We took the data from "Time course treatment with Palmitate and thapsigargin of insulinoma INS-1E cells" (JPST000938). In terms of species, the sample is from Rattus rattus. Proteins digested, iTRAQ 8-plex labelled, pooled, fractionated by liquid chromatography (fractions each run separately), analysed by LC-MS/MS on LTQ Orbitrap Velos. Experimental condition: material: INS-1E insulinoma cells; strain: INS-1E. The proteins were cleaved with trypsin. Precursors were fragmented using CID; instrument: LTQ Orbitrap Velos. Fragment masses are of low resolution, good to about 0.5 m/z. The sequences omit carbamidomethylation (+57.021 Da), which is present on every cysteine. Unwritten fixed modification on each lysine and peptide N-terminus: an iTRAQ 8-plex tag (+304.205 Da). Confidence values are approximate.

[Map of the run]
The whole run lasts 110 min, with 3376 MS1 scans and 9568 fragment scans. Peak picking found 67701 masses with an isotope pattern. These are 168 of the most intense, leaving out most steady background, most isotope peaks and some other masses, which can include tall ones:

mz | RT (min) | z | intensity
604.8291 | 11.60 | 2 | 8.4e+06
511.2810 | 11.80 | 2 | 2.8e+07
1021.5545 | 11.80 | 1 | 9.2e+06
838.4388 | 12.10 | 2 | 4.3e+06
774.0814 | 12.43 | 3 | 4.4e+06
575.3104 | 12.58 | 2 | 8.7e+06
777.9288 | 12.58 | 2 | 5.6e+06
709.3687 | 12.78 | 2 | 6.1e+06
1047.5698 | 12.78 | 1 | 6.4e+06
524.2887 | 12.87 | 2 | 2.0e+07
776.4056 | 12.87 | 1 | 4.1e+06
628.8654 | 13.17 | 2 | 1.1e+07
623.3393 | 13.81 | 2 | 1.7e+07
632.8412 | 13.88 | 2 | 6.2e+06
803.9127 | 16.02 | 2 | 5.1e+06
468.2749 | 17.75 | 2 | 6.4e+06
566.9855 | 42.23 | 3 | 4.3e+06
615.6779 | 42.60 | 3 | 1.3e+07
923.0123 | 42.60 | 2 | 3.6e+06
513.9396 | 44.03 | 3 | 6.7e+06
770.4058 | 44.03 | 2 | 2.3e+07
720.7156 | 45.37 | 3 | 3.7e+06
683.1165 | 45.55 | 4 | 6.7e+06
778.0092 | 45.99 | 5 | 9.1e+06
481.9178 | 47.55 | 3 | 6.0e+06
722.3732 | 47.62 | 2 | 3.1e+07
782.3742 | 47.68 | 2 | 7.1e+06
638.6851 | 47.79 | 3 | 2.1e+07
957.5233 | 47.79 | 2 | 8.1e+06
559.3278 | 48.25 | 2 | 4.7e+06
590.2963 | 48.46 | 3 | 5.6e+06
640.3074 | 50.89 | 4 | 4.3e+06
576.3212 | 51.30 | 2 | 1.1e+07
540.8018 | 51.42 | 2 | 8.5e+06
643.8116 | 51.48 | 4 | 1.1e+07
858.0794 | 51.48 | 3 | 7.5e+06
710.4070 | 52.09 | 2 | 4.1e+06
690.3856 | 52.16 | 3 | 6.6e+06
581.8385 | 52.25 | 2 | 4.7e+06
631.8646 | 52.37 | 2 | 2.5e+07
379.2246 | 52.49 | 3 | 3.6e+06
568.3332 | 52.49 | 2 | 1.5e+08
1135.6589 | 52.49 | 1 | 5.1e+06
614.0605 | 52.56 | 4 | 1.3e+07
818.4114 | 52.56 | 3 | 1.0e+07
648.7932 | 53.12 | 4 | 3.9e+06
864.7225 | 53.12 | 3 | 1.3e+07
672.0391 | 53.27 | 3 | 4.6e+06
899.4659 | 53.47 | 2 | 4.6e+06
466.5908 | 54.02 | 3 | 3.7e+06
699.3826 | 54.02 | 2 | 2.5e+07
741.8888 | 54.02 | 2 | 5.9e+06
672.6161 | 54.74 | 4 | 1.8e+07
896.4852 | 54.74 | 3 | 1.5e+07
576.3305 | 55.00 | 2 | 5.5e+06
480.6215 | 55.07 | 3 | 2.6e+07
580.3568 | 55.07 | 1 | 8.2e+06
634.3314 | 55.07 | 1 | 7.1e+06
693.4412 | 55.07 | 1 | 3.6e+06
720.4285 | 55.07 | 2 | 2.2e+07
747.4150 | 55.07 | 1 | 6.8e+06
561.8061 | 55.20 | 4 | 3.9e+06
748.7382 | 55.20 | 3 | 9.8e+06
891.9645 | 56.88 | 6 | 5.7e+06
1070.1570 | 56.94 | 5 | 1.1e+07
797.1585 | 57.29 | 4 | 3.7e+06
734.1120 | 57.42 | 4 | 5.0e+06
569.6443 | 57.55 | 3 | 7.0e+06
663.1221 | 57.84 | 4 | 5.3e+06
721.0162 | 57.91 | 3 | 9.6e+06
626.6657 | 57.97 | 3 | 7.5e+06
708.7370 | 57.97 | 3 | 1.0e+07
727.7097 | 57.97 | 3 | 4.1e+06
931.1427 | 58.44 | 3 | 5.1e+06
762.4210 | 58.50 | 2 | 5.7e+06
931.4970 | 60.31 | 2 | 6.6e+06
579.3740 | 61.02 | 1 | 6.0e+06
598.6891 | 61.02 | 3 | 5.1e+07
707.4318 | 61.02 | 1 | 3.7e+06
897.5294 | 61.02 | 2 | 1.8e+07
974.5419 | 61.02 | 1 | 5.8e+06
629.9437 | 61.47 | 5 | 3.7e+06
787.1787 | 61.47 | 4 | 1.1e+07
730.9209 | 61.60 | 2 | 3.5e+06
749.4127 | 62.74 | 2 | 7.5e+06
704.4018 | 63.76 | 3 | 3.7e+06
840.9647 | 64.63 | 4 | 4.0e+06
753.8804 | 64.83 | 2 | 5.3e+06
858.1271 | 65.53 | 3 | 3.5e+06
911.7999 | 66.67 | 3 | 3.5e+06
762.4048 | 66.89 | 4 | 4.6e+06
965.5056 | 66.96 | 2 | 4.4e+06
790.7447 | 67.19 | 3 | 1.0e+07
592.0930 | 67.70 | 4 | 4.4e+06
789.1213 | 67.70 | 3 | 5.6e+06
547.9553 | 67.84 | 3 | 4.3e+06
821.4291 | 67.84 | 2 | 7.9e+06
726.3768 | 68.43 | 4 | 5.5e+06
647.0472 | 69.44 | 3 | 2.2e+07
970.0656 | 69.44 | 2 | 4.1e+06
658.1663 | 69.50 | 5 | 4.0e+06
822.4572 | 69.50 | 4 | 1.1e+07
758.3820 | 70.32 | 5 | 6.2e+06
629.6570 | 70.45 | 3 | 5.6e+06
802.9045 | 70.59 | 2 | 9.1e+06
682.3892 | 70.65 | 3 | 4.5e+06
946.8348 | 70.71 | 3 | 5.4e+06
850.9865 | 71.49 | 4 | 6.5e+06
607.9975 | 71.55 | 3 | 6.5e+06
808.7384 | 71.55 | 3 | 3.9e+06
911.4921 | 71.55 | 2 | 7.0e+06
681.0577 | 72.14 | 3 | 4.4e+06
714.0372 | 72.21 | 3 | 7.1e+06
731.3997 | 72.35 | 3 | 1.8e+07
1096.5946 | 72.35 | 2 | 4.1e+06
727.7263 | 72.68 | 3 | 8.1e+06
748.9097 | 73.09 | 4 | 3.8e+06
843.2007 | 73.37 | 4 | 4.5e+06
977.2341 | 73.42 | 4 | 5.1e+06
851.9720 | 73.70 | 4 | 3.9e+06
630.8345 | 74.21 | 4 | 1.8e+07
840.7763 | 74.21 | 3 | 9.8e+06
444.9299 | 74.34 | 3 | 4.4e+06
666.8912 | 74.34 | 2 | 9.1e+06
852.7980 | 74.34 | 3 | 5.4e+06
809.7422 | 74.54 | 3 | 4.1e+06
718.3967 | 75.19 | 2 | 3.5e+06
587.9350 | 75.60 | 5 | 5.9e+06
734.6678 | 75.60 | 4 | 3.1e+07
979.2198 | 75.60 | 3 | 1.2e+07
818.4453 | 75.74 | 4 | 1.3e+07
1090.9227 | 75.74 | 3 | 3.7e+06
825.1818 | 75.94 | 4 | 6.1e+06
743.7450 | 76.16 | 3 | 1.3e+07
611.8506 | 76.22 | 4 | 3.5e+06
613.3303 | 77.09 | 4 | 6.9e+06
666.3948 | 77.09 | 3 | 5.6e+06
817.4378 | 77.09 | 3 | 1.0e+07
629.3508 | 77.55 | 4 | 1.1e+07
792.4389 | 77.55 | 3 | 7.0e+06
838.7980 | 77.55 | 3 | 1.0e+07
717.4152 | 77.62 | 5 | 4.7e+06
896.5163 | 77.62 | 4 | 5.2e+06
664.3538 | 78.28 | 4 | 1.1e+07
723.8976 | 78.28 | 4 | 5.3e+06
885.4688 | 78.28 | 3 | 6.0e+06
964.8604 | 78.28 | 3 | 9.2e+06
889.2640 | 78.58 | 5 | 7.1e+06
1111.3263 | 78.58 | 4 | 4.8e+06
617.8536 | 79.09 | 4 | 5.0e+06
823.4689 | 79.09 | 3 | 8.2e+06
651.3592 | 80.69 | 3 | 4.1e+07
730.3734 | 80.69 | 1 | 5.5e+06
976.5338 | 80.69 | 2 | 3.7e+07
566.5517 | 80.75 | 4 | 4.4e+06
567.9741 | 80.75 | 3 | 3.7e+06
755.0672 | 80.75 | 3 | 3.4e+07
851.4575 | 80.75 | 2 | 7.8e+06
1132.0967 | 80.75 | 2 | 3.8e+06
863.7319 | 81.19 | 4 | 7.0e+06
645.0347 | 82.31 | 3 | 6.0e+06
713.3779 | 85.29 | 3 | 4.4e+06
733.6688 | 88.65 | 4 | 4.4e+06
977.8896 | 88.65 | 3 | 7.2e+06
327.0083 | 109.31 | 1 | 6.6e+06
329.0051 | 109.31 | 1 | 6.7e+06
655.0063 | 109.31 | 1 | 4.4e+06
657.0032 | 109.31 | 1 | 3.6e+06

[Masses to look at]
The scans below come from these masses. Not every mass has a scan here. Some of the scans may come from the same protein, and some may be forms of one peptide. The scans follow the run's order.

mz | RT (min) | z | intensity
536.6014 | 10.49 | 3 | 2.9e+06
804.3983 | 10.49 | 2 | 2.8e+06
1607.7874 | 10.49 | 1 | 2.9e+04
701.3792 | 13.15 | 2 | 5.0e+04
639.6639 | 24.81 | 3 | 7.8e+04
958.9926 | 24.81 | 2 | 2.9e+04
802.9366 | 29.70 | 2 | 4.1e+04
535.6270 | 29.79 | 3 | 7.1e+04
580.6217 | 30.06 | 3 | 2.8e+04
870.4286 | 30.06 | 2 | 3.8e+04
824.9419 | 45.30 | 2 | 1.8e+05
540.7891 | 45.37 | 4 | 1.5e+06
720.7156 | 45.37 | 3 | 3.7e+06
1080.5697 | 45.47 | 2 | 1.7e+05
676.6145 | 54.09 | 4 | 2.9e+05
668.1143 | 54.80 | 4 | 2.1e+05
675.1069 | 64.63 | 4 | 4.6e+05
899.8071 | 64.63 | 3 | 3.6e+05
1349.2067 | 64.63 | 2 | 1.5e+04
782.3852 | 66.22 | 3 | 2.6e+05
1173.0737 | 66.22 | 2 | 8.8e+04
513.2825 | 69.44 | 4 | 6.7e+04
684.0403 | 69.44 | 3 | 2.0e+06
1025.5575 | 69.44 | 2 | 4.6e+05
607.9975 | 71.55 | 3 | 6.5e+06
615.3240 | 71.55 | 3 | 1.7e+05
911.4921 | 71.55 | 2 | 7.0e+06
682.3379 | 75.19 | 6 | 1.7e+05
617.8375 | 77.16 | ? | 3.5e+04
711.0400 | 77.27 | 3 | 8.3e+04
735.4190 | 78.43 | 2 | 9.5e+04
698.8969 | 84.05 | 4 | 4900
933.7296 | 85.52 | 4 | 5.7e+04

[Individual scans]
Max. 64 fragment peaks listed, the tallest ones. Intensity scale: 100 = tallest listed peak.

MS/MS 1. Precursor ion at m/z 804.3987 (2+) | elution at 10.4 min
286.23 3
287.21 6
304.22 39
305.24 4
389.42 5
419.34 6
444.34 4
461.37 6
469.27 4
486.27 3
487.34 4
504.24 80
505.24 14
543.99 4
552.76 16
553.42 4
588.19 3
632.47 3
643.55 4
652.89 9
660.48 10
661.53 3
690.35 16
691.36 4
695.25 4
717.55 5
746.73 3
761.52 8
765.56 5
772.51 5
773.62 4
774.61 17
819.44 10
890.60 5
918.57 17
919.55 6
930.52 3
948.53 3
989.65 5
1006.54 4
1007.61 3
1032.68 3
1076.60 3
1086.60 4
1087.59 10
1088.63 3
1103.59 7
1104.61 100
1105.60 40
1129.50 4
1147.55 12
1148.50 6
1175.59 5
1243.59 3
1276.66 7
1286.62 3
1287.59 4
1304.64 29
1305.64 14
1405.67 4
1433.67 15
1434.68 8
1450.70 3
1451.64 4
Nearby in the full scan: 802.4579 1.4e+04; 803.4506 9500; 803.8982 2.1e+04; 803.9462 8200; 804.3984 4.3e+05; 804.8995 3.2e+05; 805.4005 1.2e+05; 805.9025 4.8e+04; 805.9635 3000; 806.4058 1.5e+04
Explained peaks:
304.22,y2 +ER
504.24,y4 +AE
690.35,y6 +AD
819.44,y7 +E
948.53,y8 +E
1147.55,y10 +AQ
461.37,b1 +R
660.48,b3 +AQ
918.57,b5 +EE
989.65,b6 +A
1104.61,b7 +D
552.76,b7++
1175.59,b8 +A
1304.64,b9 +E
652.89,b9++
1433.67,b10 +E
286.23,y2-H2O
287.21,y2-NH3
486.27,y4-H2O
487.34,y4-NH3
930.52,y8-H2O
1129.50,y10-H2O
643.55,b3-NH3
772.51,b4-NH3
1086.60,b7-H2O
1087.59,b7-NH3
1286.62,b9-H2O
1287.59,b9-NH3
632.47,a3
761.52,a4
890.60,a5
1276.66,a9
505.24,y4 isotope
661.53,b3 isotope
691.36,y6 isotope
919.55,b5 isotope
1088.63,b7-NH3 isotope
1105.60,b7 isotope
1148.50,y10 isotope
1305.64,b9 isotope
1434.68,b10 isotope
Call: RAQEEADAEER
Certainty: very strong
Alternatives: none in contention
Protein: Neurosecretory protein VGF (Vgf, P20156, Rattus norvegicus)

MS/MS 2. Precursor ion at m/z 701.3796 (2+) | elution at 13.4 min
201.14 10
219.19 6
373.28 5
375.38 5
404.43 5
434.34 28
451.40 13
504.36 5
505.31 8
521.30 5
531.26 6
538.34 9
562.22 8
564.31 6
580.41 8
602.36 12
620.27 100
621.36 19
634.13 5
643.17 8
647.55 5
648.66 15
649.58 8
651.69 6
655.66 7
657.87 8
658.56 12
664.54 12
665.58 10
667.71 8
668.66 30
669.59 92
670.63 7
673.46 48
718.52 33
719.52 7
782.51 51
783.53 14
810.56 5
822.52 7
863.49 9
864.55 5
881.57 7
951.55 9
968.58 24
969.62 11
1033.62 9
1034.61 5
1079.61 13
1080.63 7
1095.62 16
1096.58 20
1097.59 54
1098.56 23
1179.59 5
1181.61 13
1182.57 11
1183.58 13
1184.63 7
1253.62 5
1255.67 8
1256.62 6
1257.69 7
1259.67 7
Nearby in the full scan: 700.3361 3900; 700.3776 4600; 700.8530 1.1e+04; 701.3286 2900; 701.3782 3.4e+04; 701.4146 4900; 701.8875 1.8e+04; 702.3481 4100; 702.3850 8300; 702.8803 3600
Explained peaks:
451.40,y1 +K
538.34,y2 +S
782.51,y4 +PM(+15.99)
968.58,y6 +AD
434.34,b1 +E
505.31,b2 +A
620.27,b3 +D
951.55,b6 +PM(+15.99)S
521.30,y2-NH3
602.36,b3-H2O
621.36,b3 isotope
783.53,y4 isotope
969.62,y6 isotope
Call: EADPM(+15.99)SK
Certainty: strong
Alternatives: none in contention
Protein: Synaptobrevin homolog YKT6 (Ykt6, Q5EGY4, Rattus norvegicus)

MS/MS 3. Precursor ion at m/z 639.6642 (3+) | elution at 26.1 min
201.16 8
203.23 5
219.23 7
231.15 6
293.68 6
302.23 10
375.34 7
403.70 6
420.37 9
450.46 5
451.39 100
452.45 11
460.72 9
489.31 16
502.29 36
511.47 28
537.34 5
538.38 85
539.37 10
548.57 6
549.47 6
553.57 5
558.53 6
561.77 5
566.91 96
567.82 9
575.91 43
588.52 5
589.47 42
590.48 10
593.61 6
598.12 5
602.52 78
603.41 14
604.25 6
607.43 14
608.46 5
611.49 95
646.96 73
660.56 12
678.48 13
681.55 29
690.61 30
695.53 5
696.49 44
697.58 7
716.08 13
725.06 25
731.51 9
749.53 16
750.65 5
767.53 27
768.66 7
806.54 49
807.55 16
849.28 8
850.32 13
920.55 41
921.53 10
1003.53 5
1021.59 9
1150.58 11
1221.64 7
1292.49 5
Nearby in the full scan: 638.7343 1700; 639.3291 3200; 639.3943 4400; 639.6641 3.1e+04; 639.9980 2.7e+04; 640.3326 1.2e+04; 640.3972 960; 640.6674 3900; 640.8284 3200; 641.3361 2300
Explained peaks:
451.39,y1 +K
538.38,y2 +S
696.49,y4 +AS
767.53,y5 +A
420.37,b1 +D
806.54,b4 +CP(+15.99)L
920.55,b5 +N
1021.59,b6 +T
511.47,b6++
1150.58,b7 +E
575.91,b7++
1221.64,b8 +A
611.49,b8++
646.96,b9++ +A
690.61,b10++ +S
607.43,y3-H2O
678.48,y4-H2O
660.56,y10-H2O++
1003.53,b6-H2O
502.29,b6-H2O++
566.91,b7-H2O++
602.52,b8-H2O++
681.55,b10-H2O++
725.06,b11-H2O++
749.53,y11++ or y5-H2O
452.45,y1 isotope
539.37,y2 isotope
697.58,y4 isotope
768.66,y5 isotope
807.55,b4 isotope
921.53,b5 isotope
Call: DCP(+15.99)LNTEAASSK
Certainty: moderate
Alternatives: none in contention
Protein: AP-1 complex subunit beta-1 (Ap1b1, P52303, Rattus norvegicus), if the peptide is right

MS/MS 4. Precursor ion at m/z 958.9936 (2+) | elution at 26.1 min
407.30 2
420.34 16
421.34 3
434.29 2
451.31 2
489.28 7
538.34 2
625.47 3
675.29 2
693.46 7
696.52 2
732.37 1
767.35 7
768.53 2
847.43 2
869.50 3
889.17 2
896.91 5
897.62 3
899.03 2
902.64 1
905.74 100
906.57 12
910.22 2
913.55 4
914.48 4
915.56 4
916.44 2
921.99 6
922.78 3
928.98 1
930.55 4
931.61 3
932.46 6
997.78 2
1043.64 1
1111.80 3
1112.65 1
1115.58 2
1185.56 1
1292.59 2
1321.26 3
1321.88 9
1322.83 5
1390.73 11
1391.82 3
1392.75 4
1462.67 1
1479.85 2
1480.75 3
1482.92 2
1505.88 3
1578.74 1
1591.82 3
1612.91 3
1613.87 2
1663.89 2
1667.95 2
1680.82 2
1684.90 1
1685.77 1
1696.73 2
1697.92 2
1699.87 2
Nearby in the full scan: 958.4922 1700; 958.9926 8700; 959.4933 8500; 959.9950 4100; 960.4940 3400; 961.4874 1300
Explained peaks:
451.31,y1 +K
538.34,y2 +S
625.47,y3 +S
696.52,y4 +A
997.78,y7 +TEA
1111.80,y8 +N
420.34,b1 +D
693.46,b3 +CP(+15.99)
1292.59,b9
1479.85,y11-H2O
1480.75,y11-NH3
421.34,b1 isotope
1112.65,y8 isotope
Call: DCP(+15.99)LNTEAASSK
Certainty: weak
Alternatives: none in contention
Protein: AP-1 complex subunit beta-1 (Ap1b1, P52303, Rattus norvegicus), if the peptide is right

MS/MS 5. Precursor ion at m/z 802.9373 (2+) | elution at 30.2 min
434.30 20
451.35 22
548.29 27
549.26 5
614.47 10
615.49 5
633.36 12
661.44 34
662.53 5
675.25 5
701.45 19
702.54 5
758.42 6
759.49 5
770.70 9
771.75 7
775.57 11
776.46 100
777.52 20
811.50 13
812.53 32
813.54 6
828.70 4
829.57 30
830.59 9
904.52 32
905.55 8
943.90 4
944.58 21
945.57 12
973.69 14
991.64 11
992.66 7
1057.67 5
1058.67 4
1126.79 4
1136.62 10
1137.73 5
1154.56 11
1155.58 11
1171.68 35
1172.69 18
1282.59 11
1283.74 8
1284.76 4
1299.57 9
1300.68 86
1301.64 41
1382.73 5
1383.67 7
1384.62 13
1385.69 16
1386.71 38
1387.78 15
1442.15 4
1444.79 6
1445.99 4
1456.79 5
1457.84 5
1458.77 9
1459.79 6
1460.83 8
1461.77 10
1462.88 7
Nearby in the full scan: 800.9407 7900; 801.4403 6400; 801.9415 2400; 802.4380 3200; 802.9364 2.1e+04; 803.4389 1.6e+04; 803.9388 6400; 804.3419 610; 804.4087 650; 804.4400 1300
Explained peaks:
451.35,y1 +K
614.47,y2 +Y
701.45,y3 +S
829.57,y4 +Q
944.58,y5 +D
1057.67,y6 +I
1171.68,y7 +N
434.30,b1 +E
548.29,b2 +N
661.44,b3 +I
776.46,b4 +D
904.52,b5 +Q
991.64,b6 +S
1154.56,b7 +Y
811.50,y4-H2O
812.53,y4-NH3
758.42,b4-H2O
1136.62,b7-H2O
633.36,a3
549.26,b2 isotope
615.49,y2 isotope
662.53,b3 isotope
702.54,y3 isotope
777.52,b4 isotope
813.54,y4-NH3 isotope
830.59,y4 isotope
905.55,b5 isotope
945.57,y5 isotope
992.66,b6 isotope
1058.67,y6 isotope
1172.69,y7 isotope
Call: ENIDQSYK
Certainty: very strong
Alternatives: none in contention
Protein: Dehydrogenase/reductase 7 (Dhrs7, D4A0T8, Rattus norvegicus)

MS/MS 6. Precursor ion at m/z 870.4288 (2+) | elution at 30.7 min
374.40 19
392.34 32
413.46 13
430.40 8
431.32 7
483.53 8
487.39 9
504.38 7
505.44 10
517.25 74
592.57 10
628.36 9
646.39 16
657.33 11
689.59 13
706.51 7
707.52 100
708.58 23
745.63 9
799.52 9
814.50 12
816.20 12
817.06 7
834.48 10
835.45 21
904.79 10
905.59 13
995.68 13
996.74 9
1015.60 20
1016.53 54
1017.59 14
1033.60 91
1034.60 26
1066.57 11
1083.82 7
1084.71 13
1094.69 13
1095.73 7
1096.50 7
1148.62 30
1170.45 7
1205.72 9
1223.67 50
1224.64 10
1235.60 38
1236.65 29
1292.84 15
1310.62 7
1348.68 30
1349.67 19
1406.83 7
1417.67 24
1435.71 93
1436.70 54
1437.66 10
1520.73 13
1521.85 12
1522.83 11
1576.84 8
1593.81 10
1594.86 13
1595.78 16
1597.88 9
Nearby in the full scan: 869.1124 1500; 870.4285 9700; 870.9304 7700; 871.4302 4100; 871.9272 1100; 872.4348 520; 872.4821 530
Explained peaks:
430.40,y4
517.25,y5 +S
646.39,y6 +E
905.59,y8 +CV
1033.60,y9 +Q
1148.62,y10 +D
1235.60,y11 +S
1348.68,y12 +I
392.34,b1 +S
505.44,b2 +I
592.57,b3 +S
707.52,b4 +D
835.45,b5 +Q
995.68,b6 +C
1094.69,b7 +V
1223.67,b8 +E
1310.62,b9 +S
628.36,y6-H2O
1016.53,y9-NH3
487.39,b2-H2O
689.59,b4-H2O
1205.72,b8-H2O
708.58,b4 isotope
996.74,b6 isotope
1017.59,y9-NH3 isotope
1034.60,y9 isotope
1095.73,b7 isotope
1224.64,b8 isotope
1236.65,y11 isotope
1349.67,y12 isotope
Call: SISDQCVESPTGR
Certainty: very strong
Alternatives: none in contention
Protein: Sphingomyelin phosphodiesterase 4 (Smpd4, A0A8I6B4V4, Rattus norvegicus)

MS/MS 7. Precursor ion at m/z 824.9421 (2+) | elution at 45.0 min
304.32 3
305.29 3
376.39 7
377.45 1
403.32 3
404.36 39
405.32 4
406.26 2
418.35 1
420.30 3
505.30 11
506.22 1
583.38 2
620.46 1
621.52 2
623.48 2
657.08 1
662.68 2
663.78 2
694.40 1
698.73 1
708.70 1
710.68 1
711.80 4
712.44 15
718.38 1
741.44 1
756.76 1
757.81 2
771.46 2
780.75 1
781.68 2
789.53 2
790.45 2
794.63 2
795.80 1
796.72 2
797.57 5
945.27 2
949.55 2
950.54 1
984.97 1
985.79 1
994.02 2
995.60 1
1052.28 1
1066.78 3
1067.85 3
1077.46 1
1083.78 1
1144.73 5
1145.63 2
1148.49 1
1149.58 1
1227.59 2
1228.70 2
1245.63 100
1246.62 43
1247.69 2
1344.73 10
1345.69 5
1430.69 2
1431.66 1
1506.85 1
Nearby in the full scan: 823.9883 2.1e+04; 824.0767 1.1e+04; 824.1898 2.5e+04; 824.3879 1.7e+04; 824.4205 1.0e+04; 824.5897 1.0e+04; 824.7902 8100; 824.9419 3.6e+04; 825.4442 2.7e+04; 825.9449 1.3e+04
Explained peaks:
505.30,y5
1245.63,y12
404.36,b1 +V
1144.73,b8
1228.70,y12-NH3
376.39,a1
405.32,b1 isotope
506.22,y5 isotope
1145.63,b8 isotope
1246.62,y12 isotope
Call: VPAQESLDVSGSR
Certainty: very strong
Alternatives: none in contention
Protein: Cyclin-dependent kinase inhibitor 1B (Cdkn1b, A0ABK0LCD0, Rattus norvegicus)

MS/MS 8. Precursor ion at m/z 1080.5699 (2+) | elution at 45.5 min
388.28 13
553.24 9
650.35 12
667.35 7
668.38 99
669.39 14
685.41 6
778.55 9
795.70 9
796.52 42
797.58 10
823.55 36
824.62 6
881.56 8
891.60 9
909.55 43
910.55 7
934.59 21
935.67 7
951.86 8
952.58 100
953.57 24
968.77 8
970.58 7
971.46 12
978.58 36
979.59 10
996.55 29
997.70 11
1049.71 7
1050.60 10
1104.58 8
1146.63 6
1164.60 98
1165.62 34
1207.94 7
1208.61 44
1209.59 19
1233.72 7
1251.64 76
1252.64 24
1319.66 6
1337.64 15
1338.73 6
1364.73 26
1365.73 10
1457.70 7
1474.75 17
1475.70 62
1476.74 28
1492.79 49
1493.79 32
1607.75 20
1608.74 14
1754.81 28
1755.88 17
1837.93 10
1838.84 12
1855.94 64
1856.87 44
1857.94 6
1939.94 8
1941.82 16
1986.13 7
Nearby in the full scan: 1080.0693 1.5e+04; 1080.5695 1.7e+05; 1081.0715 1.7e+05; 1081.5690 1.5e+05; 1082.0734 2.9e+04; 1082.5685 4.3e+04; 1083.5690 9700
Explained peaks:
823.55,y4
952.58,y5 +E
1164.60,y7 +PD
1251.64,y8 +S
1364.73,y9 +L
1492.79,y10 +Q
1607.75,y11 +D
1754.81,y12 +F
553.24,b2 +TF
668.38,b3 +D
796.52,b4 +Q
909.55,b5 +L
996.55,b6 +S
1208.61,b8 +PD
1337.64,b9 +E
1986.13,b12 +SKE
934.59,y5-H2O
1049.71,y6-H2O
1050.60,y6-NH3
1146.63,y7-H2O
1233.72,y8-H2O
1474.75,y10-H2O
650.35,b3-H2O
778.55,b4-H2O
891.60,b5-H2O
978.58,b6-H2O
1319.66,b9-H2O
881.56,a5
669.39,b3 isotope
797.58,b4 isotope
824.62,y4 isotope
910.55,b5 isotope
935.67,y5-H2O isotope
953.57,y5 isotope
979.59,b6-H2O isotope
997.70,b6 isotope
1165.62,y7 isotope
1209.59,b8 isotope
1252.64,y8 isotope
1338.73,b9 isotope
1365.73,y9 isotope
1493.79,y10 isotope
1608.74,y11 isotope
1755.88,y12 isotope
Call: TFDQLSPDESKER
Certainty: very strong
Alternatives: none in contention
Protein: Reticulocalbin-1 (Rcn1, D3ZUB0, Rattus norvegicus)

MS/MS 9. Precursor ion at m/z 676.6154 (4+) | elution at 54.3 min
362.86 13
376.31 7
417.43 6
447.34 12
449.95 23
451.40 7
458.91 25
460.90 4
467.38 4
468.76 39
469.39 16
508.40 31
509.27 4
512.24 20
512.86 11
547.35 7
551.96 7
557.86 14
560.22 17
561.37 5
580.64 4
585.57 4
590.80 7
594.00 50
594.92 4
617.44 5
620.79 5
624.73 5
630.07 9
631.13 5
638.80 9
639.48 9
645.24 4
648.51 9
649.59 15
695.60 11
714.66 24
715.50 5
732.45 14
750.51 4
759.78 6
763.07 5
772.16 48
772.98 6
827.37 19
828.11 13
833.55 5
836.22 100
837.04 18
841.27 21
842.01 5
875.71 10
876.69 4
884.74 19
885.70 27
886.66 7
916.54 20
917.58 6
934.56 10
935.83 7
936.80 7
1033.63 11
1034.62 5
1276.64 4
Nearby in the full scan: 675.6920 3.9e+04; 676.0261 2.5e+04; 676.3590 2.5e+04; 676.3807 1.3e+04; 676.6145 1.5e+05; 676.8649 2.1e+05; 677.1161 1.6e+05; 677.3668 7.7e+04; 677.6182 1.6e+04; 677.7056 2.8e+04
Explained peaks:
451.40,y1 +K
468.76,y5++
512.24,y6++ +S
594.00,y7++ +Y
714.66,y9++ +IQ
772.16,y10++ +D
836.22,y11++ +Q
557.86,y11+++
885.70,y12++ +V
376.31,b1 +A
447.34,b2 +A
560.22,b3 +I
617.44,b4 +G
732.45,b5 +D
833.55,b6 +T
934.56,b7 +T
1033.63,b8 +V
1276.64,b10 +QD
638.80,b10++
695.60,b11++ +I
841.27,b13++ +QY
884.74,b14++ +S
916.54,b7-H2O
630.07,b10-H2O++
750.51,b12-H2O++
875.71,b14-H2O++
561.37,b3 isotope
917.58,b7-H2O isotope
1034.62,b8 isotope
Call: AAIGDTTVQDIQYSP(+15.99)DTRK
Certainty: weak
Alternatives: none in contention
Protein: Phenazine biosynthesis-like domain-containing protein (Pbld, Q68G31, Rattus norvegicus), if the peptide is right

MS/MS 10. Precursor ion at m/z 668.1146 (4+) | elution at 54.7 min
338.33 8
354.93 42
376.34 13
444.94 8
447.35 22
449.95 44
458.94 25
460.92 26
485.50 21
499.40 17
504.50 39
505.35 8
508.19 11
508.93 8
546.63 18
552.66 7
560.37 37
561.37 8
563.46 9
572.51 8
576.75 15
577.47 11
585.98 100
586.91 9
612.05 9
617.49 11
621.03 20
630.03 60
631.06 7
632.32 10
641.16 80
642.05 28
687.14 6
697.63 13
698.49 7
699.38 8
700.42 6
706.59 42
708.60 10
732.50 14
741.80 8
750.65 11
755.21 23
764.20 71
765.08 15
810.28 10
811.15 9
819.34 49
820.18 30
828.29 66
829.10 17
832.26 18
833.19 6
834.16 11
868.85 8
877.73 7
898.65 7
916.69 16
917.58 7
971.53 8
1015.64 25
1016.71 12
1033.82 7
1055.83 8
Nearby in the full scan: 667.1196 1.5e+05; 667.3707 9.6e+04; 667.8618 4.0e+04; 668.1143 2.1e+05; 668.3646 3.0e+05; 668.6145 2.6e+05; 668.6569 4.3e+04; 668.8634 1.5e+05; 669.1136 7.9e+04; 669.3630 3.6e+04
Explained peaks:
708.60,y3 +TRK
354.93,y3++
460.92,y5++ +PD
504.50,y6++ +S
706.59,y9++ +IQY
764.20,y10++ +D
828.29,y11++ +Q
552.66,y11+++
877.73,y12++ +V
1055.83,y16++
376.34,b1 +A
447.35,b2 +A
560.37,b3 +I
617.49,b4 +G
732.50,b5 +D
916.69,b7 +TT(-18.01)
1015.64,b8 +V
572.51,b9++ +Q
630.03,b10++ +D
750.65,b12++ +IQ
832.26,b13++ +Y
898.65,b7-H2O
563.46,b9-H2O++
621.03,b10-H2O++
561.37,b3 isotope
917.58,b7 isotope
1016.71,b8 isotope
Call: AAIGDTT(-18.01)VQDIQYSPDTRK
Certainty: weak
Alternatives: AAIGDT(-18.01)TVQDIQYSPDTRK, very weak
Protein: Phenazine biosynthesis-like domain-containing protein (Pbld, Q68G31, Rattus norvegicus)

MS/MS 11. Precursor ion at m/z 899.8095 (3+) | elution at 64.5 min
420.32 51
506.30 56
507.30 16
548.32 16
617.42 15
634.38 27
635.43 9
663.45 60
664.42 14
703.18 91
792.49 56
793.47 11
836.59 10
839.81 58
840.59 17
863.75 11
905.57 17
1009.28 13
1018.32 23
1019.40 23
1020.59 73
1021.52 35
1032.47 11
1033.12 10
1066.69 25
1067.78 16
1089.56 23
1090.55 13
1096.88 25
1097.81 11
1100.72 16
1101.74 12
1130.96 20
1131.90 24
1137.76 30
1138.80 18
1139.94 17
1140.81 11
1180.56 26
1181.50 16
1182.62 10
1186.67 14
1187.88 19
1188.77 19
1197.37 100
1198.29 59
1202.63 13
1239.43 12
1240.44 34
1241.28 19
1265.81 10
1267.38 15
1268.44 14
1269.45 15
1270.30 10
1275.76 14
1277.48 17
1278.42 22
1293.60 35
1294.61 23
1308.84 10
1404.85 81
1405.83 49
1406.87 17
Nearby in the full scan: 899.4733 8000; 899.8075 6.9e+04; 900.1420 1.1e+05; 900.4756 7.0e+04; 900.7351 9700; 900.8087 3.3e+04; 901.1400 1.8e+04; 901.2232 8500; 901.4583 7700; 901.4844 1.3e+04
Explained peaks:
506.30,y4
634.38,y5 +Q
1066.69,y6 +K
1137.76,y7 +A
1404.85,y10 +PGL
703.18,y10++
839.81,y12++ +CL
1018.32,y15++ +EID
420.32,b1 +D
548.32,b2 +Q
663.45,b3 +D
792.49,b4 +E
905.57,b5 +I
1020.59,b6 +D
1180.56,b7 +C
1293.60,b8 +L
1032.47,b13++
1096.88,b14++ +Q
1009.28,y15-H2O++
507.30,y4 isotope
664.42,b3 isotope
793.47,b4 isotope
1021.52,b6 isotope
1067.78,y6 isotope
1138.80,y7 isotope
1181.50,b7 isotope
1294.61,b8 isotope
1405.83,y10 isotope
Call: DQDEIDCLPGLAKQPSFR
Certainty: very strong
Alternatives: none in contention
Protein: Carboxypeptidase (Ctsa, A6JXC2, Rattus norvegicus)

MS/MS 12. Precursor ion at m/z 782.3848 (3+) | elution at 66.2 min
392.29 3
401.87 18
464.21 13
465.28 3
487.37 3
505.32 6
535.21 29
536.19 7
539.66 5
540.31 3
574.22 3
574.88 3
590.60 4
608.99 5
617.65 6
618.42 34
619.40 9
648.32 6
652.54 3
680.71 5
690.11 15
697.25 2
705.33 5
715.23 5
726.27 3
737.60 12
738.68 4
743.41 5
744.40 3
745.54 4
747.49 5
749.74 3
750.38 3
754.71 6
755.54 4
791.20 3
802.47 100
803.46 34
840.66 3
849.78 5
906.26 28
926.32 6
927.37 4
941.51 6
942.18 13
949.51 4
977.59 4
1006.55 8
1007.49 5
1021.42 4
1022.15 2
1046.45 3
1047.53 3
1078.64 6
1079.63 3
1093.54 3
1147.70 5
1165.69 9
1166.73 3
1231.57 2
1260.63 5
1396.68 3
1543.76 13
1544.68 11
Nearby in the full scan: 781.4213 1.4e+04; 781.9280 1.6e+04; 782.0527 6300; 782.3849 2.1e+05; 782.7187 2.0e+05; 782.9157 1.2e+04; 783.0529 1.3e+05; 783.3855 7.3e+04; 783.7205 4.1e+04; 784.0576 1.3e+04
Explained peaks:
464.21,y3 +CER
535.21,y4 +A
648.32,y5 +L
705.33,y6 +G
802.47,y7 +P
401.87,y7++
949.51,y8 +M(+15.99)
1006.55,y9 +G
1093.54,y10 +S
392.29,b1 +S
505.32,b2 +L
618.42,b3 +L
1078.64,b7
1165.69,b8 +S
1396.68,b11 +SSG
1543.76,b12 +M(+15.99)
906.26,b15++ +PGL
941.51,b16++ +A
487.37,b2-H2O
747.49,b4-H2O
1147.70,b8-H2O
690.11,b11-H2O++
465.28,y3 isotope
536.19,y4 isotope
619.40,b3 isotope
803.46,y7 isotope
1007.49,y9 isotope
1079.63,b7 isotope
1166.73,b8 isotope
1544.68,b12 isotope
Call: SLLFPDTSSSGM(+15.99)PGLACER
Certainty: very strong
Alternatives: none in contention
Protein: Crystallin beta-gamma domain containing 3 (Crybg3, M0RDY6, Rattus norvegicus)

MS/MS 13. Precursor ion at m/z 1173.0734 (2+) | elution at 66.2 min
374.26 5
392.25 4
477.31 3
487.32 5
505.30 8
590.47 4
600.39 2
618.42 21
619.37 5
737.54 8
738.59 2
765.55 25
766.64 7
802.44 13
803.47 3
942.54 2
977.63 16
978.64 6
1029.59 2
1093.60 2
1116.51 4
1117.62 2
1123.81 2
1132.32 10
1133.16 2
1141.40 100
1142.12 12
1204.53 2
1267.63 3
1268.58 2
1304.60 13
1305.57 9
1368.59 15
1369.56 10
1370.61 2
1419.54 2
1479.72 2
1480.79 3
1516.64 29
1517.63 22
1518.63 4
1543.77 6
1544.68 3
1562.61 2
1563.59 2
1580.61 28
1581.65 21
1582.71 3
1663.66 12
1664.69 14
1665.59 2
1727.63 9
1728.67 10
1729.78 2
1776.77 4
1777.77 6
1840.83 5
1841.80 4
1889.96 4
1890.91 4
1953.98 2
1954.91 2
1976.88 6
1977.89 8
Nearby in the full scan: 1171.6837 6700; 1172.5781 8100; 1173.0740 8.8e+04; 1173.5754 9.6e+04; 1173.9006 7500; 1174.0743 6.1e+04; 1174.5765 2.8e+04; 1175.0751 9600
The same neutral mass as scan 12, in a different charge state and at about the same time. Shared peaks include that scan's b1, b2, b3, b12 and y7.
Explained peaks:
802.44,y7
1267.63,y12
1368.59,y13 +T
1580.61,y15 +PD
1727.63,y16 +F
1840.83,y17 +L
1953.98,y18 +L
392.25,b1 +S
505.30,b2 +L
618.42,b3 +L
765.55,b4 +F
1543.77,b12
1562.61,y15-H2O
487.32,b2-H2O
600.39,b3-H2O
477.31,a2
590.47,a3
737.54,a4
977.63,b6 or y18++
619.37,b3 isotope
766.64,b4 isotope
803.47,y7 isotope
1268.58,y12 isotope
1369.56,y13 isotope
1544.68,b12 isotope
1581.65,y15 isotope
1728.67,y16 isotope
1841.80,y17 isotope
1954.91,y18 isotope
Call: SLLFPDTSSSGM(+15.99)PGLACER
Certainty: very strong
Alternatives: none in contention
Protein: Crystallin beta-gamma domain containing 3 (Crybg3, M0RDY6, Rattus norvegicus)

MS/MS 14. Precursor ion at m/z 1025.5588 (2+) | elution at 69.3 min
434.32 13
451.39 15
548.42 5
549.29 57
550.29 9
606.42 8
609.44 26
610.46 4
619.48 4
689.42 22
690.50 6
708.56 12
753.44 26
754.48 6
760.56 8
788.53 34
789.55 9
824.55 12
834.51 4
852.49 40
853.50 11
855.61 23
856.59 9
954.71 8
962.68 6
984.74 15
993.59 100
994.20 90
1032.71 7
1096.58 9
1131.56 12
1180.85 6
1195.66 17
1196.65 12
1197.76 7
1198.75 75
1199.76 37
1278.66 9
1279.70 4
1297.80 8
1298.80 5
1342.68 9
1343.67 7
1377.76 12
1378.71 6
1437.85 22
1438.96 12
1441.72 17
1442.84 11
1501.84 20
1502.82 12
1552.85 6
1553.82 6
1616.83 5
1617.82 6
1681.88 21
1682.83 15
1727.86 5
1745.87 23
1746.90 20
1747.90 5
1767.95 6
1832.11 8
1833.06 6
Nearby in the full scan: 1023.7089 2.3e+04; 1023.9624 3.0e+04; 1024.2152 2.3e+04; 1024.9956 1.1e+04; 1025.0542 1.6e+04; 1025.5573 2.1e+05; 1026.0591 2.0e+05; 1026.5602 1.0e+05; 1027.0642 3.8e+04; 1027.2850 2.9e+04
Explained peaks:
451.39,y1 +K
609.44,y3 +GT
708.56,y4 +V
855.61,y5 +F
954.71,y6 +V
1198.75,y8 +PF
1297.80,y9 +V
1501.84,y11 +GM(+15.99)
1616.83,y12 +D
434.32,b1 +E
549.29,b2 +D
606.42,b3 +G
753.44,b4 +M(+15.99)
852.49,b5 +V
1096.58,b7 +PF
1195.66,b8 +V
1342.68,b9 +F
1441.72,b10 +V
1180.85,y8-H2O
834.51,b5-H2O
824.55,a5
550.29,b2 isotope
610.46,y3 isotope
754.48,b4 isotope
853.50,b5 isotope
856.59,y5 isotope
1196.65,b8 isotope
1199.76,y8 isotope
1298.80,y9 isotope
1343.67,b9 isotope
1442.84,b10 isotope
1502.82,y11 isotope
1617.82,y12 isotope
Call: EDGM(+15.99)VPFVFVGTK
Certainty: very strong
Alternatives: none in contention
Protein: RNA-binding protein FXR1 (Fxr1, Q5XI81, Rattus norvegicus)

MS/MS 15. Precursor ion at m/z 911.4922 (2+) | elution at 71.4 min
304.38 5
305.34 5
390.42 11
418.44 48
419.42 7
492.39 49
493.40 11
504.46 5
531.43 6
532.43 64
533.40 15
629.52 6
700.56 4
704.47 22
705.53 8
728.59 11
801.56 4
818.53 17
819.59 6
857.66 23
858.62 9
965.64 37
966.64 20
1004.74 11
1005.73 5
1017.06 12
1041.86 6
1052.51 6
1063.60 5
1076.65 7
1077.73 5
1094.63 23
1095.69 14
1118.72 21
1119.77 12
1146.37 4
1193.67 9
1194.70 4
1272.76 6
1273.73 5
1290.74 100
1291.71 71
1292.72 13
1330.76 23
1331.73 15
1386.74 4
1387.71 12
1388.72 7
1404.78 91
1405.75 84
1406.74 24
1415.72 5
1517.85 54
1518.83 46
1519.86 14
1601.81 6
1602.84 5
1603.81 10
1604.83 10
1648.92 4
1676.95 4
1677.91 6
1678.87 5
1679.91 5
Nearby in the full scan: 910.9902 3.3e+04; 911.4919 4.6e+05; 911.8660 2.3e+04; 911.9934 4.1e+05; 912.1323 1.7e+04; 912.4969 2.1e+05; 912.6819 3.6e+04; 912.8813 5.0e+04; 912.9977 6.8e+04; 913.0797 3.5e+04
Explained peaks:
492.39,y4
704.47,y6 +PD
818.53,y7 +N
965.64,y8 +F
1094.63,y9 +E
1193.67,y10 +V
1290.74,y11 +P
1404.78,y12 +N
418.44,b1 +I
532.43,b2 +N
629.52,b3 +P
728.59,b4 +V
857.66,b5 +E
1004.74,b6 +F
1118.72,b7 +N
1330.76,b9 +PD
801.56,y7-NH3
1076.65,y9-H2O
1272.76,y11-H2O
1386.74,y12-H2O
1387.71,y12-NH3
390.42,a1
504.46,a2
700.56,a4
419.42,b1 isotope
493.40,y4 isotope
533.40,b2 isotope
705.53,y6 isotope
819.59,y7 isotope
858.62,b5 isotope
966.64,y8 isotope
1005.73,b6 isotope
1077.73,y9-H2O isotope
1095.69,y9 isotope
1119.77,b7 isotope
1194.70,y10 isotope
1291.71,y11 isotope
1331.73,b9 isotope
1388.72,y12-NH3 isotope
1405.75,y12 isotope
Call: INPVEFNPDFVAR
Certainty: very strong
Alternatives: none in contention
Protein: Multifunctional methyltransferase subunit TRM112-like protein (Trmt112, B2RYS9, Rattus norvegicus)

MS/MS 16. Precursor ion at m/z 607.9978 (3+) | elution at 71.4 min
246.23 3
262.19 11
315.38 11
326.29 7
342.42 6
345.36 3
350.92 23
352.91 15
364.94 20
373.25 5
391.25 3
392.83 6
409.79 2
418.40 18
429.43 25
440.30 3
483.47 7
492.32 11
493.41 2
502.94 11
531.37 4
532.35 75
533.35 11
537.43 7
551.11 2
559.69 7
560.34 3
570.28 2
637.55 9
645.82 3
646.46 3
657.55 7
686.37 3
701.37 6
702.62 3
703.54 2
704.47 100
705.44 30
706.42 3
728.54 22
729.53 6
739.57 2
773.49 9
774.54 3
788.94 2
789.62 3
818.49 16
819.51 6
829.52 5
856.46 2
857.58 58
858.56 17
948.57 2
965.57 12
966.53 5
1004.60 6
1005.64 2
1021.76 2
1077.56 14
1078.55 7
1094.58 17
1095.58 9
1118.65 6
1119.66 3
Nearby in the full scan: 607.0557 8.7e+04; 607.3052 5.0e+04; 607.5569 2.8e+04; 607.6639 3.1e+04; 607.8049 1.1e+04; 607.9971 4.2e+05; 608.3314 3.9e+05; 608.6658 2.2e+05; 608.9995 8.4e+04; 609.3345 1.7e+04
Same neutral mass as scan 15, in a different charge state and at about the same time. The peaks in common include scan 15's b5, b6, b7, y4, y6, y7, y8 and y9.
Explained peaks:
246.23,y2 +AR
345.36,y3 +V
492.32,y4 +F
704.47,y6 +PD
352.91,y6++
818.49,y7 +N
409.79,y7++
965.57,y8 +F
483.47,y8++
1094.58,y9 +E
645.82,y11++ +PV
418.40,b1 +I
532.35,b2 +N
315.38,b3++ +P
728.54,b4 +V
364.94,b4++
857.58,b5 +E
429.43,b5++
1004.60,b6 +F
502.94,b6++
1118.65,b7 +N
739.57,b10++ +PDF
788.94,b11++ +V
948.57,y8-NH3
1077.56,y9-NH3
493.41,y4 isotope
533.35,b2 isotope
705.44,y6 isotope
729.53,b4 isotope
819.51,y7 isotope
858.56,b5 isotope
966.53,y8 isotope
1005.64,b6 isotope
1078.55,y9-NH3 isotope
1095.58,y9 isotope
1119.66,b7 isotope
Call: INPVEFNPDFVAR
Certainty: very strong
Alternatives: none in contention
Protein: Multifunctional methyltransferase subunit TRM112-like protein (Trmt112, B2RYS9, Rattus norvegicus)

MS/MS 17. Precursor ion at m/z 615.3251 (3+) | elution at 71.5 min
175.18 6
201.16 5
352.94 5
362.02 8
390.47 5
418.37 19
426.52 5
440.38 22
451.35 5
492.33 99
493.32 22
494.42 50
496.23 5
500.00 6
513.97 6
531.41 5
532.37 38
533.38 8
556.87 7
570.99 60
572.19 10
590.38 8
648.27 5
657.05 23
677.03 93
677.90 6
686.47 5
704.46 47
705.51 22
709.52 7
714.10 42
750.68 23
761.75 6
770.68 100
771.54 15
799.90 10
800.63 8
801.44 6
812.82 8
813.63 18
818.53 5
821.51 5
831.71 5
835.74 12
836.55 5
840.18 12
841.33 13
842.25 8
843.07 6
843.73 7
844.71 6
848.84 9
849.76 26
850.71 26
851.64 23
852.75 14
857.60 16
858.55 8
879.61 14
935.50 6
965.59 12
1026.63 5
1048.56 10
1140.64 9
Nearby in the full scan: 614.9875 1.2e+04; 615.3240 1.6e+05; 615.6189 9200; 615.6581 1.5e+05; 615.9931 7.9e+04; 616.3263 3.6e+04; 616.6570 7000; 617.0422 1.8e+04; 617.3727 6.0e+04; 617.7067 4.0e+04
Against scan 16, the neutral mass is about 21.98 Da heavier. The peaks in common include scan 16's b1, b2, y4, y6, y6++, y7 and y8. Moved by the same mass, divided by the ion's charge: that scan's b5 to 879.61, b5++ to 440.38, b6 to 1026.63, b6++ to 513.97, b7 to 1140.64.
Explained peaks:
175.18,y1 +R
492.33,y4 +FVA
704.46,y6 +PD
352.94,y6++
818.53,y7 +N
965.59,y8 +F
657.05,y11++ +PVE(+21.98)
714.10,y12++ +N
418.37,b1 +I
532.37,b2 +N
879.61,b5 +PVE(+21.98)
440.38,b5++
1026.63,b6 +F
513.97,b6++
1140.64,b7 +N
570.99,b7++
677.03,b9++ +PD
750.68,b10++ +F
799.90,b11++ +V
835.74,b12++ +A
590.38,y5-NH3
686.47,y6-H2O
493.32,y4 isotope
533.38,b2 isotope
705.51,y6 isotope
Call: INPVEFNPDFVAR plus a sodium ion in place of a proton (+21.982 Da), site not determined
Certainty: strong
Alternatives: none in contention
Protein: Multifunctional methyltransferase subunit TRM112-like protein (Trmt112, B2RYS9, Rattus norvegicus)

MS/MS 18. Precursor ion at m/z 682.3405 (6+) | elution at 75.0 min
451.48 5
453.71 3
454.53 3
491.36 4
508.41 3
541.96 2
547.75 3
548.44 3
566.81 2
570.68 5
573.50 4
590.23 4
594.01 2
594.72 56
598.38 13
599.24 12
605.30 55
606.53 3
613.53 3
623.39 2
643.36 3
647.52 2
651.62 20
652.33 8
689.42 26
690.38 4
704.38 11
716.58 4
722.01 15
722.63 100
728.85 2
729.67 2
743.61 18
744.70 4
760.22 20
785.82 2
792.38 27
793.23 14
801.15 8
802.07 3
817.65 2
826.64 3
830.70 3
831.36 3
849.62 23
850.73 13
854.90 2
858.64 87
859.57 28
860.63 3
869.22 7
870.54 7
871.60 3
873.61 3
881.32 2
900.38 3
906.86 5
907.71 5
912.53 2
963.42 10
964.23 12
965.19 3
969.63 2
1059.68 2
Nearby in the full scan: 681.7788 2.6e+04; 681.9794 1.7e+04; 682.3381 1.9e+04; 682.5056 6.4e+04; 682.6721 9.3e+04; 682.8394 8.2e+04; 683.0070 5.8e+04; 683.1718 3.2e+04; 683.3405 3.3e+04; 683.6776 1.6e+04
Explained peaks:
598.38,y7++
689.42,y14+++
792.38,y17+++ +PLV
605.30,b7++
743.61,b9++ +FE
858.64,b11++ +DD
963.42,b13++ +PL
Call: NM(+15.99)FHPM(+15.99)DFEDDPLVLNEIREDLRVECSK
Certainty: weak
Alternatives: none in contention
Protein: 17S U2 SnRNP complex component HTATSF1 (Htatsf1, A6KSQ2, Rattus norvegicus), if the peptide is right

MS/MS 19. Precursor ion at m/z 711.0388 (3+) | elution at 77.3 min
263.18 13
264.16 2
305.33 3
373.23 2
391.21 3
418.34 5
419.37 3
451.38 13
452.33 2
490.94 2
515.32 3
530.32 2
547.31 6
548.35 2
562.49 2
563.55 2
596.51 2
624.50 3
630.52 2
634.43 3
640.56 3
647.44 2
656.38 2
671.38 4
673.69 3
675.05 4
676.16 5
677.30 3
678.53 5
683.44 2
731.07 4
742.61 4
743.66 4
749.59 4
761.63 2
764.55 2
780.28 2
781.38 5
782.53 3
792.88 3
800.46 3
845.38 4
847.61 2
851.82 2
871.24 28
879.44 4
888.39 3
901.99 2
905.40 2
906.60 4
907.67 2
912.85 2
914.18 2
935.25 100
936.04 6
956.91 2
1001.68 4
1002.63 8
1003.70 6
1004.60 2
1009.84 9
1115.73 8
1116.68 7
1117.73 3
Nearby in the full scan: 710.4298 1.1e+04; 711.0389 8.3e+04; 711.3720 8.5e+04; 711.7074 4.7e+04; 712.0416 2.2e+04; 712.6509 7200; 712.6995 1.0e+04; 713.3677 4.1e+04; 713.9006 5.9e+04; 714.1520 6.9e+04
Explained peaks: none
Call: unidentified

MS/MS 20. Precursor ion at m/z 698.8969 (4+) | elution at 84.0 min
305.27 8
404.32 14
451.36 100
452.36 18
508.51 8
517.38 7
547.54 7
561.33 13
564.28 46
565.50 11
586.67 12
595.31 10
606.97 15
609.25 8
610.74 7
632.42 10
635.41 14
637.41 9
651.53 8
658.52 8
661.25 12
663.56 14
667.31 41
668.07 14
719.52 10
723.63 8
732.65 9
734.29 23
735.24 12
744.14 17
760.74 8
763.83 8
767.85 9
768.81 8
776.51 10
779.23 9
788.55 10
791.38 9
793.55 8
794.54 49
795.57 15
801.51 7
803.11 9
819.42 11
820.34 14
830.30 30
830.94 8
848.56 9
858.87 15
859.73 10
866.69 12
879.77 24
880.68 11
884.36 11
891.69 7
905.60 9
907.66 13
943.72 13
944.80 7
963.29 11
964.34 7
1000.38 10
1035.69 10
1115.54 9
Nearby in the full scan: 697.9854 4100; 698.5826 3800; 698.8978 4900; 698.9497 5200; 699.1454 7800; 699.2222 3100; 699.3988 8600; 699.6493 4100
Explained peaks:
451.36,y1 +K
564.28,y2 +L
794.54,y4 +DD
907.66,y5 +L
1035.69,y6 +Q
884.36,y10++
404.32,b1 +V
517.38,b2 +L
632.42,b3 +D
719.52,b4 +S
866.69,b5 +F
606.97,b8++ +CEG
663.56,b9++ +L
879.77,b10++ +K
943.72,b11++ +Q
1000.38,b12++ +L
776.51,y4-H2O
848.56,b5-H2O
791.38,y8++ or y15-H2O+++
452.36,y1 isotope
795.57,y4 isotope
Call: VLDSFCEGLKQLDDLK
Certainty: very strong
Alternatives: none in contention
Protein: Hemoglobin fetal subunit beta (P02081, Bos taurus) (or a close relative), a common contaminant

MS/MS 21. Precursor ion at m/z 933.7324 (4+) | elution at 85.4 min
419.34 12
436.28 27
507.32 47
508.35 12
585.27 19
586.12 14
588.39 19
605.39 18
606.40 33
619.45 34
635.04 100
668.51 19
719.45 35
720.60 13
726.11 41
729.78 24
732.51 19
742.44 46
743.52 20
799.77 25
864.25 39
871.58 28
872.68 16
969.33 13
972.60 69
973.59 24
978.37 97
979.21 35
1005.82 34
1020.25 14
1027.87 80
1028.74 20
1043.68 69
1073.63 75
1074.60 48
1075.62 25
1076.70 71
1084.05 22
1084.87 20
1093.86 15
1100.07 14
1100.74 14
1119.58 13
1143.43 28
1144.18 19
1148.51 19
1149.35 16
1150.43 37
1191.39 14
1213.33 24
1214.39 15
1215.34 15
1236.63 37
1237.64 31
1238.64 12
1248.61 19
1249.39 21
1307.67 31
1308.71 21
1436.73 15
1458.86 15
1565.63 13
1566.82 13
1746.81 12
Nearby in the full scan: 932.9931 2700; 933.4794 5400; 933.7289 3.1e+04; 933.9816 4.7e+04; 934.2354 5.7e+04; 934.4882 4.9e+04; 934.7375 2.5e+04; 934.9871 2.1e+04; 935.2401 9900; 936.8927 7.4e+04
Explained peaks:
605.39,y4
742.44,y5 +H
871.58,y6 +E
436.28,y6++
972.60,y7 +T
1073.63,y8 +T
1236.63,y9 +Y
1307.67,y10 +A
1436.73,y11 +E
419.34,b1 +N
619.45,b3 +AE
732.51,b4 +I
668.51,b7++ +GNK
726.11,b8++ +D
864.25,b10++ +FE
978.37,b12++ +LD
1027.87,b13++ +V
1084.05,b14++ +L
1213.33,b16++ +EE
1248.61,b17++ +A
1043.68,b22+++
588.39,y4-NH3
799.77,b9++ or y19+++
743.52,y5 isotope
872.68,y6 isotope
973.59,y7 isotope
1074.60,y8 isotope
1237.64,y9 isotope
1308.71,y10 isotope
Call: NAEIGNKDFELDVLEEAYTTEHW(+31.99)LVR
Certainty: moderate
Alternatives: none in contention
Protein: Dolichyl-diphosphooligosaccharide--protein glycosyltransferase subunit STT3A (Stt3a, A0A8I6AND0, Rattus norvegicus), if the peptide is right

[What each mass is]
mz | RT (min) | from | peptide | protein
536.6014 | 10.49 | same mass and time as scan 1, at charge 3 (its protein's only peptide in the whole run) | RAQEEADAEER | Vgf (rests on one peptide)
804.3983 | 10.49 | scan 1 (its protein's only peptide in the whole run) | RAQEEADAEER | Vgf (rests on one peptide)
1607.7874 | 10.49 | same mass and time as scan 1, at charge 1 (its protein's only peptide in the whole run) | RAQEEADAEER | Vgf (rests on one peptide)
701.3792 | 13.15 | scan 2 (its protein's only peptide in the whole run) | EADPM(+15.99)SK | Ykt6 (rests on one peptide)
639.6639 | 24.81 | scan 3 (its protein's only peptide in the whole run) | DCP(+15.99)LNTEAASSK (uncertain) | Ap1b1, if the peptide is right (rests on one peptide)
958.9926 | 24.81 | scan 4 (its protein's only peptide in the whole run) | DCP(+15.99)LNTEAASSK (only a guess) | Ap1b1, if the peptide is right (rests on one peptide)
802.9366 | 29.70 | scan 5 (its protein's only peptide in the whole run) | ENIDQSYK | Dhrs7 (rests on one peptide)
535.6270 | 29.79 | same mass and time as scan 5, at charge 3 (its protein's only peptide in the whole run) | ENIDQSYK | Dhrs7 (rests on one peptide)
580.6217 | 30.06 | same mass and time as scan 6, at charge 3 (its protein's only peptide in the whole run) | SISDQCVESPTGR | Smpd4 (rests on one peptide)
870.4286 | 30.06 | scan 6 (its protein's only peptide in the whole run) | SISDQCVESPTGR | Smpd4 (rests on one peptide)
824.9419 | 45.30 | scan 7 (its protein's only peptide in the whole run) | VPAQESLDVSGSR | Cdkn1b (rests on one peptide)
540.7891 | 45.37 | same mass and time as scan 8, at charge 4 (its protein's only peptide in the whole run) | TFDQLSPDESKER | Rcn1 (rests on one peptide)
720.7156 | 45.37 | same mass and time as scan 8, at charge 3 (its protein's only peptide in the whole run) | TFDQLSPDESKER | Rcn1 (rests on one peptide)
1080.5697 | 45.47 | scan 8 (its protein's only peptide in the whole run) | TFDQLSPDESKER | Rcn1 (rests on one peptide)
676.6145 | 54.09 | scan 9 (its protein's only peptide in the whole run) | AAIGDTTVQDIQYSP(+15.99)DTRK (uncertain) | Pbld, if the peptide is right (rests on one peptide)
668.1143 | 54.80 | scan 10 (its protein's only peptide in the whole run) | AAIGDTT(-18.01)VQDIQYSPDTRK (site uncertain) | Pbld (rests on one peptide)
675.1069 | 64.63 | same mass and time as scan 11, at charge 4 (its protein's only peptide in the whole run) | DQDEIDCLPGLAKQPSFR | Ctsa (rests on one peptide)
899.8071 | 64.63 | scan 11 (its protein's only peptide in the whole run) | DQDEIDCLPGLAKQPSFR | Ctsa (rests on one peptide)
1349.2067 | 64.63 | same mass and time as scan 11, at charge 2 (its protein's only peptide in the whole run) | DQDEIDCLPGLAKQPSFR | Ctsa (rests on one peptide)
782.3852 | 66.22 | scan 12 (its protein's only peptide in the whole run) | SLLFPDTSSSGM(+15.99)PGLACER | Crybg3 (rests on one peptide)
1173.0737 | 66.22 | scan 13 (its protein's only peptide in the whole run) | SLLFPDTSSSGM(+15.99)PGLACER | Crybg3 (rests on one peptide)
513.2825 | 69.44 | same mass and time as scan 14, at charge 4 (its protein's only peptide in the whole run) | EDGM(+15.99)VPFVFVGTK | Fxr1 (rests on one peptide)
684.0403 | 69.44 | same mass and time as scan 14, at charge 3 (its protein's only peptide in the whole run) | EDGM(+15.99)VPFVFVGTK | Fxr1 (rests on one peptide)
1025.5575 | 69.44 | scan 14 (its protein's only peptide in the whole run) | EDGM(+15.99)VPFVFVGTK | Fxr1 (rests on one peptide)
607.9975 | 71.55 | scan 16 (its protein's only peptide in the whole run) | INPVEFNPDFVAR | Trmt112 (rests on one peptide)
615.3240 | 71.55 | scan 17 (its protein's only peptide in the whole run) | INPVEFNPDFVAR plus a sodium ion in place of a proton (+21.982 Da), site not determined | Trmt112 (rests on one peptide)
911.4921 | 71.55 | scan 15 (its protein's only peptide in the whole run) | INPVEFNPDFVAR | Trmt112 (rests on one peptide)
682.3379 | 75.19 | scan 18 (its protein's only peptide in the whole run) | NM(+15.99)FHPM(+15.99)DFEDDPLVLNEIREDLRVECSK (uncertain) | Htatsf1, if the peptide is right (rests on one peptide)
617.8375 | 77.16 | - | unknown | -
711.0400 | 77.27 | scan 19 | unknown | -
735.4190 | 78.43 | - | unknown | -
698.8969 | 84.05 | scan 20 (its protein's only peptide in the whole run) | VLDSFCEGLKQLDDLK | Hemoglobin fetal subunit beta (P02081) of Bos taurus (or a close relative), a contaminant (rests on one peptide)
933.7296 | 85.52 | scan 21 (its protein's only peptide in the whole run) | NAEIGNKDFELDVLEEAYTTEHW(+31.99)LVR (uncertain) | Stt3a, if the peptide is right (rests on one peptide)